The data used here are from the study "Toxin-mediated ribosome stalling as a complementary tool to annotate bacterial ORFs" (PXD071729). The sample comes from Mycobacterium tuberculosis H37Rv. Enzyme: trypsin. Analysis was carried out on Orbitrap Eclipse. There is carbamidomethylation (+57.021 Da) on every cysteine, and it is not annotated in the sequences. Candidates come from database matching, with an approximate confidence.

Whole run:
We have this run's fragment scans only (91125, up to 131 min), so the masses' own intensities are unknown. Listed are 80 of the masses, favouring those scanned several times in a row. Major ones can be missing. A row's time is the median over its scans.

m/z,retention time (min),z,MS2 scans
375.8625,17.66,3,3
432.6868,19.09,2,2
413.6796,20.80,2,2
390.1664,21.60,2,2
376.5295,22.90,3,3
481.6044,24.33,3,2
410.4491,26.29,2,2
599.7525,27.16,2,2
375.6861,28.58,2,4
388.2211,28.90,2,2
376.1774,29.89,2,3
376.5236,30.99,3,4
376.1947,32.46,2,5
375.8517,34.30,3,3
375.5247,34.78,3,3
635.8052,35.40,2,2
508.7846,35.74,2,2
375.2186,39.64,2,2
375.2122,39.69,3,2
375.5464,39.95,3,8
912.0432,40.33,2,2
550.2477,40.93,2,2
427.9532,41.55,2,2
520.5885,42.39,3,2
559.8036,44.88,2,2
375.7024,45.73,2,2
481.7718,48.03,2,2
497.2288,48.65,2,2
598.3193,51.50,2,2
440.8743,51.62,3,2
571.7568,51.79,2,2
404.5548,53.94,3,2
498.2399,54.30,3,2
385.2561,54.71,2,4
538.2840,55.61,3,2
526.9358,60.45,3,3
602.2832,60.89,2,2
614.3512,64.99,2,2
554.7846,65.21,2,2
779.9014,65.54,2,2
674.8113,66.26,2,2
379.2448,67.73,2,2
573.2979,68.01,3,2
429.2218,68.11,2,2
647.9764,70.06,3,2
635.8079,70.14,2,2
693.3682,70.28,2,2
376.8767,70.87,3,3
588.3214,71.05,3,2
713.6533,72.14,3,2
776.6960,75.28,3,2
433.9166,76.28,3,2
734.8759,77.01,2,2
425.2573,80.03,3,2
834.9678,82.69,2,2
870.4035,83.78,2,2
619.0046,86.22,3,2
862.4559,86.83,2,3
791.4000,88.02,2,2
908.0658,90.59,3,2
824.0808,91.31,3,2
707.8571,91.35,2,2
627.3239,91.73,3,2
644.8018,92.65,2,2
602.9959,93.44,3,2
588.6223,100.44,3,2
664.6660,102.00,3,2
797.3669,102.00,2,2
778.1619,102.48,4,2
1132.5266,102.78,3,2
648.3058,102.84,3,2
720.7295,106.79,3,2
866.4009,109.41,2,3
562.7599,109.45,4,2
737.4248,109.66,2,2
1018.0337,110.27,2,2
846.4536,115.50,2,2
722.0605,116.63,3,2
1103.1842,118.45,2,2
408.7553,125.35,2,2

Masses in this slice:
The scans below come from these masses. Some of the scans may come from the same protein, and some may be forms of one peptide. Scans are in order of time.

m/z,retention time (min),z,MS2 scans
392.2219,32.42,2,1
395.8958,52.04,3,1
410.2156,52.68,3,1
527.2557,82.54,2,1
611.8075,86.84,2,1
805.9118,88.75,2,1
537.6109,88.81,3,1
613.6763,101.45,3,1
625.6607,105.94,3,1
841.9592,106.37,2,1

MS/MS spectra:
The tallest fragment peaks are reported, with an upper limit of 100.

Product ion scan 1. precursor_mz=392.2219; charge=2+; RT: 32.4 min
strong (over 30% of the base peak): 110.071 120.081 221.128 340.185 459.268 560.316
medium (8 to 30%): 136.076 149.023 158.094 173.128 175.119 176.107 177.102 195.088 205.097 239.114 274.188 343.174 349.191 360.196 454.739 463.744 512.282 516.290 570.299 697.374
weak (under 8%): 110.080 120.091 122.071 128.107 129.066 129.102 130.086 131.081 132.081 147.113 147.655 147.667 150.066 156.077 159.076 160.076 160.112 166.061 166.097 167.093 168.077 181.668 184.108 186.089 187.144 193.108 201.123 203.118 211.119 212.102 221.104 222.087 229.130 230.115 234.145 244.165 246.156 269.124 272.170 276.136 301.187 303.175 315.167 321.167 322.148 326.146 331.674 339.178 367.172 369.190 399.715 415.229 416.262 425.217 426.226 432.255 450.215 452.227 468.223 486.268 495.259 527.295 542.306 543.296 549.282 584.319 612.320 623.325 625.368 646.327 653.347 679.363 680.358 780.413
Peptide: SALPNGPK
Match probability: 0.90
Identified fragments:
| m/z | ion |
|---|---|
| 147.113 | y(1)+ |
| 244.165 | y(2)+ |
| 301.187 | y(3)+ |
| 415.229 | y(4)+ |
| 512.282 | y(5)+ |
| 625.368 | y(6)+ |
| 159.076 | b(2)+ |
| 129.102 | y(1)-H2O+ |
| 130.086 | y(1)-NH3+ |
| 495.259 | y(5)-NH3+ |
| 131.081 | a(2)+ |
Further peaks fit a co-eluting peptide: TFGATHTVNAR, 3+, precursor 392.20. Ions: y(1)+ 175.119, y(2)+ 246.156, y(3)+ 360.196, y(4)+ 459.268, y(5)+ 560.316, y(6)+ 697.374

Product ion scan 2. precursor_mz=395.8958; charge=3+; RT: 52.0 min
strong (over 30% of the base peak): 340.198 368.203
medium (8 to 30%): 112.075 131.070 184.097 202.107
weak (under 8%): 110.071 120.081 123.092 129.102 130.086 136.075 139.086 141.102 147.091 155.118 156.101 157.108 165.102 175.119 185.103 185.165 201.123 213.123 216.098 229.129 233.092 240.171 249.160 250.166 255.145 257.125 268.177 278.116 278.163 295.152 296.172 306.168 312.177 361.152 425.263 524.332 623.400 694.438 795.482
Peptide: IYNTAVVIHR
Match probability: 0.90
Identified fragments:
| m/z | ion |
|---|---|
| 175.119 | y(1)+ |
| 312.177 | y(2)+ |
| 425.263 | y(3)+ |
| 524.332 | y(4)+ |
| 623.400 | y(5)+ |
| 694.438 | y(6)+ |
| 795.482 | y(7)+ |
| 157.108 | y(1)-H2O+ |
| 295.152 | y(2)-NH3+ |
| 249.160 | a(2)+ |
| 110.071 | immonium H |
| 136.075 | immonium Y |

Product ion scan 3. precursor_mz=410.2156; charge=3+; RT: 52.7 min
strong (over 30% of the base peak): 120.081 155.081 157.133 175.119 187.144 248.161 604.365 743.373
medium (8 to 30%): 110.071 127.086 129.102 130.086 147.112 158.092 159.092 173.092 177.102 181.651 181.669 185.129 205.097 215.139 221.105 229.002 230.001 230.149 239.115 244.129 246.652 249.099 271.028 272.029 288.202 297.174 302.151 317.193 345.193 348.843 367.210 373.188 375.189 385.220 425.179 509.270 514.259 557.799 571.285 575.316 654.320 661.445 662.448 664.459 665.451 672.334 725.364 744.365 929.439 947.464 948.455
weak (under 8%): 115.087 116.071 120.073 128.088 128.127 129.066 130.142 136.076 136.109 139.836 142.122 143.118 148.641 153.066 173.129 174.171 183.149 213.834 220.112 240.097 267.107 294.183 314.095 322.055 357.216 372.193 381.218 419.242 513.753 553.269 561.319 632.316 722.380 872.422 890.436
Peptide: ALPGFATGEHTK
Match probability: 0.99
Identified fragments:
| m/z | ion |
|---|---|
| 147.112 | y(1)+ |
| 248.161 | y(2)+ |
| 385.220 | y(3)+ |
| 514.259 | y(4)+ |
| 571.285 | y(5)+ |
| 672.334 | y(6)+ |
| 743.373 | y(7)+ |
| 372.193 | y(7)++ |
| 890.436 | y(8)+ |
| 947.464 | y(9)+ |
| 348.843 | y(10)+++ |
| 185.129 | b(2)+ |
| 129.102 | y(1)-H2O+ |
| 130.086 | y(1)-NH3+ |
| 230.149 | y(2)-H2O+ |
| 116.071 | y(2)-NH3++ |
| 367.210 | y(3)-H2O+ |
| 553.269 | y(5)-H2O+ |
| 654.320 | y(6)-H2O+ |
| 725.364 | y(7)-H2O+ |
| 872.422 | y(8)-H2O+ |
| 929.439 | y(9)-H2O+ |
| 513.753 | y(10)-H2O++ |
| 157.133 | a(2)+ |
| 302.151 | int(PGF) |
| 373.188 | int(PGFA) |
| 425.179 | int(TGEH) |
| 110.071 | immonium H |
| 120.081 | immonium F |

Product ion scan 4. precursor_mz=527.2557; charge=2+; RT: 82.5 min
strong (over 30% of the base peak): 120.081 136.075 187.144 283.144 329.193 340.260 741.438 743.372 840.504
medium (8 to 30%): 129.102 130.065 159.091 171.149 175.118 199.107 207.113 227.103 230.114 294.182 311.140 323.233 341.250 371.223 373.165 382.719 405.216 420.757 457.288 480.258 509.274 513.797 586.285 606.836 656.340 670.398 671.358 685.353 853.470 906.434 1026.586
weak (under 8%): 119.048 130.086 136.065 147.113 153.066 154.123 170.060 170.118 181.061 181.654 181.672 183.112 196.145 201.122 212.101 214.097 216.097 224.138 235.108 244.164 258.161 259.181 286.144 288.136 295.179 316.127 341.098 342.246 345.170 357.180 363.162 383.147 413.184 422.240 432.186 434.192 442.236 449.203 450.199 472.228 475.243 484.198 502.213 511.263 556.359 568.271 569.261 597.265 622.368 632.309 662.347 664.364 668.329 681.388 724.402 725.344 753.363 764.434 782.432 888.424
Peptide: FYSFSQFK
Match probability: 0.99
Identified fragments:
| m/z | ion |
|---|---|
| 147.113 | y(1)+ |
| 294.182 | y(2)+ |
| 422.240 | y(3)+ |
| 509.274 | y(4)+ |
| 656.340 | y(5)+ |
| 743.372 | y(6)+ |
| 906.434 | y(7)+ |
| 311.140 | b(2)+ |
| 129.102 | y(1)-H2O+ |
| 130.086 | y(1)-NH3+ |
| 405.216 | y(3)-NH3+ |
| 888.424 | y(7)-H2O+ |
| 283.144 | a(2)+ |
| 450.199 | int(SFSQ) |
| 120.081 | immonium F |
| 136.075 | immonium Y |

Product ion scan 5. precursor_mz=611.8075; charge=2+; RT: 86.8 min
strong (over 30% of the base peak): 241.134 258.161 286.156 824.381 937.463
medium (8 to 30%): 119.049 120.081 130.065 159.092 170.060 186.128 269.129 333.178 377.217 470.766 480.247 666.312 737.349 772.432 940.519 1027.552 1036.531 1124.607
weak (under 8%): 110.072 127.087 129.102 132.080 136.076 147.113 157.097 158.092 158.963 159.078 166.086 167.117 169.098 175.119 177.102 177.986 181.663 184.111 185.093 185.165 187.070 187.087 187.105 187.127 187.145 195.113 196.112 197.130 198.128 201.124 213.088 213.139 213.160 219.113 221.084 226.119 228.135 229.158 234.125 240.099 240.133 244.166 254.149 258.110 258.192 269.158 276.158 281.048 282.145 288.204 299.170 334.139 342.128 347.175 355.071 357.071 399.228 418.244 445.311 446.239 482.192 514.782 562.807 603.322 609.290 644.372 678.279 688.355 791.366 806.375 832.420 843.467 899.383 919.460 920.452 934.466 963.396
Peptide: WVISAGEFGEK
Match probability: 0.99
Identified fragments:
| m/z | ion |
|---|---|
| 147.113 | y(1)+ |
| 276.158 | y(2)+ |
| 333.178 | y(3)+ |
| 480.247 | y(4)+ |
| 609.290 | y(5)+ |
| 666.312 | y(6)+ |
| 737.349 | y(7)+ |
| 824.381 | y(8)+ |
| 937.463 | y(9)+ |
| 1036.531 | y(10)+ |
| 286.156 | b(2)+ |
| 129.102 | y(1)-H2O+ |
| 806.375 | y(8)-H2O+ |
| 919.460 | y(9)-H2O+ |
| 258.161 | a(2)+ |
| 159.078 | int(SA) |
| 185.165 | int(VI-CO) |
| 187.070 | int(GE) |
| 201.124 | int(IS) |
| 213.160 | int(VI) |
| 240.099 | int(AGE-H2O) |
| 258.110 | int(AGE) |
| 334.139 | int(GEF) |
| 120.081 | immonium F |
| 159.092 | immonium W |

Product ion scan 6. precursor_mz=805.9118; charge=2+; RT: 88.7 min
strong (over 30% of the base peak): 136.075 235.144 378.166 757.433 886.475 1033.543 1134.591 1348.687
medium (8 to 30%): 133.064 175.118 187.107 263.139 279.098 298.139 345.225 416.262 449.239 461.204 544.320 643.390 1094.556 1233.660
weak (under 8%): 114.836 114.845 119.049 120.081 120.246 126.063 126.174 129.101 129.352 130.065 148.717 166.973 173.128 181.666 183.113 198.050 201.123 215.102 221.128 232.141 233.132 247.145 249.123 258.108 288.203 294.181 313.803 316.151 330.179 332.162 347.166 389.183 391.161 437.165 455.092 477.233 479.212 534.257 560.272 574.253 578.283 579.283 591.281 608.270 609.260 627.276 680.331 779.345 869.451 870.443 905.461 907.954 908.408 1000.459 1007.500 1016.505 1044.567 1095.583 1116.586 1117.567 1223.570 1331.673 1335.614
Peptide: VYDVTFENVQAGLR
Match probability: 0.99
Identified fragments:
| m/z | ion |
|---|---|
| 175.118 | y(1)+ |
| 288.203 | y(2)+ |
| 345.225 | y(3)+ |
| 416.262 | y(4)+ |
| 544.320 | y(5)+ |
| 643.390 | y(6)+ |
| 757.433 | y(7)+ |
| 886.475 | y(8)+ |
| 1033.543 | y(9)+ |
| 1134.591 | y(10)+ |
| 1233.660 | y(11)+ |
| 1348.687 | y(12)+ |
| 263.139 | b(2)+ |
| 378.166 | b(3)+ |
| 477.233 | b(4)+ |
| 578.283 | b(5)+ |
| 869.451 | y(8)-NH3+ |
| 1116.586 | y(10)-H2O+ |
| 1117.567 | y(10)-NH3+ |
| 560.272 | b(5)-H2O+ |
| 235.144 | a(2)+ |
| 449.239 | a(4)+ |
| 173.128 | int(VT-CO) |
| 183.113 | int(VT-H2O) |
| 187.107 | int(DV-CO) |
| 201.123 | int(VT) |
| 215.102 | int(DV) |
| 221.128 | int(TF-CO) |
| 249.123 | int(TF) |
| 279.098 | int(YD) |
| 298.139 | int(DVT-H2O) |
| 316.151 | int(DVT) |
| 391.161 | int(FEN) |
| 479.212 | int(YDVT) |
| 120.081 | immonium F |
| 136.075 | immonium Y |

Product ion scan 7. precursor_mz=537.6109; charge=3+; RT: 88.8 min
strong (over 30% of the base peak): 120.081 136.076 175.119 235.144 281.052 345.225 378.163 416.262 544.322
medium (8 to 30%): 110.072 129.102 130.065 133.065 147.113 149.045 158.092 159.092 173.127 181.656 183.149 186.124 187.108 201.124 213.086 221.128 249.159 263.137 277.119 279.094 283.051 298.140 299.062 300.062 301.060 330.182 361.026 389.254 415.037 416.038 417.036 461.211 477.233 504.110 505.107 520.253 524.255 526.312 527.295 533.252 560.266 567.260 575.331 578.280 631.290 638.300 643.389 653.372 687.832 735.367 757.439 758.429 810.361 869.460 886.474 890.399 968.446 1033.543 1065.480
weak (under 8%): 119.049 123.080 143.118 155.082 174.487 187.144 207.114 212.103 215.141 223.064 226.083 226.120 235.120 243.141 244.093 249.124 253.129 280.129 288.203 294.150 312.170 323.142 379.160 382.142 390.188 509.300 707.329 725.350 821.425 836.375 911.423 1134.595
The same neutral mass as scan 6, in a different charge state and at about the same time. Shared peaks include scan 6's y(3)+, y(4)+, y(5)+, y(6)+, y(7)+, y(8)+, y(9)+ and y(10)+.
Peptide: VYDVTFENVQAGLR
Match probability: 0.99
Identified fragments:
| m/z | ion |
|---|---|
| 175.119 | y(1)+ |
| 288.203 | y(2)+ |
| 345.225 | y(3)+ |
| 416.262 | y(4)+ |
| 544.322 | y(5)+ |
| 643.389 | y(6)+ |
| 757.439 | y(7)+ |
| 886.474 | y(8)+ |
| 1033.543 | y(9)+ |
| 1134.595 | y(10)+ |
| 263.137 | b(2)+ |
| 378.163 | b(3)+ |
| 477.233 | b(4)+ |
| 578.280 | b(5)+ |
| 725.350 | b(6)+ |
| 968.446 | b(8)+ |
| 158.092 | y(1)-NH3+ |
| 527.295 | y(5)-NH3+ |
| 869.460 | y(8)-NH3+ |
| 560.266 | b(5)-H2O+ |
| 836.375 | b(7)-H2O+ |
| 235.144 | a(2)+ |
| 173.127 | int(VT-CO) |
| 201.124 | int(VT) |
| 221.128 | int(TF-CO) |
| 226.083 | int(EN-H2O) |
| 244.093 | int(EN) |
| 249.124 | int(TF) |
| 277.119 | int(FE) |
| 120.081 | immonium F |
| 136.076 | immonium Y |

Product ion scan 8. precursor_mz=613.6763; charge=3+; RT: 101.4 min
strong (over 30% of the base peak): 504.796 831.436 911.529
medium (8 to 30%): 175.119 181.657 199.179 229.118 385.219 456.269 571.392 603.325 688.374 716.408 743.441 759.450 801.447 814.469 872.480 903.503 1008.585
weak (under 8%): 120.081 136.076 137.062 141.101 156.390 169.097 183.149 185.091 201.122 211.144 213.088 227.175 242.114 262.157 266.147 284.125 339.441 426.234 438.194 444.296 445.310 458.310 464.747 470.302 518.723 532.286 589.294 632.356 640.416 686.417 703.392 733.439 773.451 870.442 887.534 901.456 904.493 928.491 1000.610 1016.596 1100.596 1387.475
Peptide: RIDFALDPPAGDIGLLR
Match probability: 0.99
Identified fragments:
| m/z | ion |
|---|---|
| 175.119 | y(1)+ |
| 458.310 | y(4)+ |
| 571.392 | y(5)+ |
| 686.417 | y(6)+ |
| 743.441 | y(7)+ |
| 814.469 | y(8)+ |
| 911.529 | y(9)+ |
| 456.269 | y(9)++ |
| 1008.585 | y(10)+ |
| 504.796 | y(10)++ |
| 385.219 | b(3)+ |
| 532.286 | b(4)+ |
| 603.325 | b(5)+ |
| 716.408 | b(6)+ |
| 831.436 | b(7)+ |
| 928.491 | b(8)+ |
| 464.747 | b(8)++ |
| 141.101 | int(PA-CO) |
| 169.097 | int(PA) |
| 185.091 | int(DP-CO) |
| 199.179 | int(LL-CO) |
| 201.122 | int(ID-CO) |
| 213.088 | int(DP) |
| 227.175 | int(LL) |
| 229.118 | int(ID) |
| 266.147 | int(PPA) |
| 438.194 | int(PPAGD) |
| 120.081 | immonium F |

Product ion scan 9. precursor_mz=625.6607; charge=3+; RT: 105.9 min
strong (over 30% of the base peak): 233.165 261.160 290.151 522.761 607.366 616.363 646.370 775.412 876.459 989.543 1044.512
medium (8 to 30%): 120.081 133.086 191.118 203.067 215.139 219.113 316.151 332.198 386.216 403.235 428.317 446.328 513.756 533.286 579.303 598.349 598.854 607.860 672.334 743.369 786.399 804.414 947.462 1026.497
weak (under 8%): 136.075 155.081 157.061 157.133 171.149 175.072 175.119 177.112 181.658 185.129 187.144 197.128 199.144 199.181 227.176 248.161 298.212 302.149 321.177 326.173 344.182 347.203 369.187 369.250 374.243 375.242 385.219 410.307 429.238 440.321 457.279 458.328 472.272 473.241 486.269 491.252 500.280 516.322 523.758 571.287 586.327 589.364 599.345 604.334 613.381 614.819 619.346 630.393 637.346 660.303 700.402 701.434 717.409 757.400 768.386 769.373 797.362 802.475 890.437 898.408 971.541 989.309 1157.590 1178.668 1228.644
Compared with scan 3, this peptide measures about 646.34 Da heavier. The peaks in common include scan 3's y(2)+, y(3)+, y(5)+, y(6)+, y(7)+, y(8)+ and y(9)+.
Peptide: SDILAFALPGFATGEHTK
Match probability: 0.99
Identified fragments:
| m/z | ion |
|---|---|
| 248.161 | y(2)+ |
| 385.219 | y(3)+ |
| 571.287 | y(5)+ |
| 672.334 | y(6)+ |
| 743.369 | y(7)+ |
| 890.437 | y(8)+ |
| 947.462 | y(9)+ |
| 1044.512 | y(10)+ |
| 522.761 | y(10)++ |
| 1157.590 | y(11)+ |
| 579.303 | y(11)++ |
| 1228.644 | y(12)+ |
| 614.819 | y(12)++ |
| 203.067 | b(2)+ |
| 316.151 | b(3)+ |
| 429.238 | b(4)+ |
| 500.280 | b(5)+ |
| 1026.497 | y(10)-H2O+ |
| 513.756 | y(10)-H2O++ |
| 175.072 | a(2)+ |
| 290.151 | int(AFA) |
| 298.212 | int(ILA) |
| 302.149 | int(PGF) |
| 332.198 | int(LAF) |
| 403.235 | int(LAFA) |
| 120.081 | immonium F |
Further peaks fit a co-eluting peptide: FILTEIFPGGR, 2+, precursor 625.35. Ions: y(1)+ 175.119, b(2)+ 261.160, b(3)+ 374.243, y(4)+ 386.216, y(5)+ 533.286, b(5)+ 604.334, y(6)+ 646.370, y(7)+ 775.412, y(8)+ 876.459, y(9)+ 989.543

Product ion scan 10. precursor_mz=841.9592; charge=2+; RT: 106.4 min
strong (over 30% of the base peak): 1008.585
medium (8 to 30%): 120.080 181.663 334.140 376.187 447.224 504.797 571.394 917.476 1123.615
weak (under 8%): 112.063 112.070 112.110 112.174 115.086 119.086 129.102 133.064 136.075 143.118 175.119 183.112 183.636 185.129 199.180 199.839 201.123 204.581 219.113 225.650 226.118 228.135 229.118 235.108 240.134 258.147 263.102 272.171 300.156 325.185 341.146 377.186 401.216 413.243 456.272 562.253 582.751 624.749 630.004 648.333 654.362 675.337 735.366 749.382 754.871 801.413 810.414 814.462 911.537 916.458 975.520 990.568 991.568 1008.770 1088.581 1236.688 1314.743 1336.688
Relative to scan 8, the neutral mass is about 156.10 Da lighter. The peaks in common include scan 8's y(1)+, y(5)+, y(9)+, y(9)++, y(10)+ and y(10)++. Moved by the same mass: that scan's b(3)+ to 229.118 (b(2)+ here), b(4)+ to 376.187 (b(3)+ here), b(5)+ to 447.224 (b(4)+ here), b(7)+ to 675.337 (b(6)+ here).
Peptide: IDFALDPPAGDIGLLR
Match probability: 0.99
Identified fragments:
| m/z | ion |
|---|---|
| 175.119 | y(1)+ |
| 571.394 | y(5)+ |
| 911.537 | y(9)+ |
| 456.272 | y(9)++ |
| 1008.585 | y(10)+ |
| 504.797 | y(10)++ |
| 1123.615 | y(11)+ |
| 1236.688 | y(12)+ |
| 654.362 | y(13)++ |
| 229.118 | b(2)+ |
| 376.187 | b(3)+ |
| 447.224 | b(4)+ |
| 675.337 | b(6)+ |
| 990.568 | y(10)-H2O+ |
| 991.568 | y(10)-NH3+ |
| 201.123 | a(2)+ |
| 185.129 | int(AL) |
| 219.113 | int(FA) |
| 226.118 | int(PAG) |
| 235.108 | int(DF-CO) |
| 263.102 | int(DF) |
| 300.156 | int(ALD) |
| 334.140 | int(DFA) |
| 341.146 | int(PAGD) |
| 120.080 | immonium F |

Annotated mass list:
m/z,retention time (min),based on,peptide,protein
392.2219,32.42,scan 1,SALPNGPK,nadE
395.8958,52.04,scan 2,IYNTAVVIHR,nadE
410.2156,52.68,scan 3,ALPGFATGEHTK,nadE
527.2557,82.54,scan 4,FYSFSQFK,nadE
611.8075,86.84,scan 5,WVISAGEFGEK,nadE
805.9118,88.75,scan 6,VYDVTFENVQAGLR,nadE
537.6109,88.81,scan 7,VYDVTFENVQAGLR,nadE
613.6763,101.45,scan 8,RIDFALDPPAGDIGLLR,nadE
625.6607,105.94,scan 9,SDILAFALPGFATGEHTK,nadE
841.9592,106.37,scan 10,IDFALDPPAGDIGLLR,nadE

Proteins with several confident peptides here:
- Scans 1, 2, 3, 4, 5, 6, 7, 8, 9 and 10: 9 peptides of Glutamine-dependent NAD(+) synthetase (nadE, P9WJJ3). These scans cover residues 103-112, 305-321, 392-409, 449-462, 519-529, 628-635 and 637-644 of its 679 residues.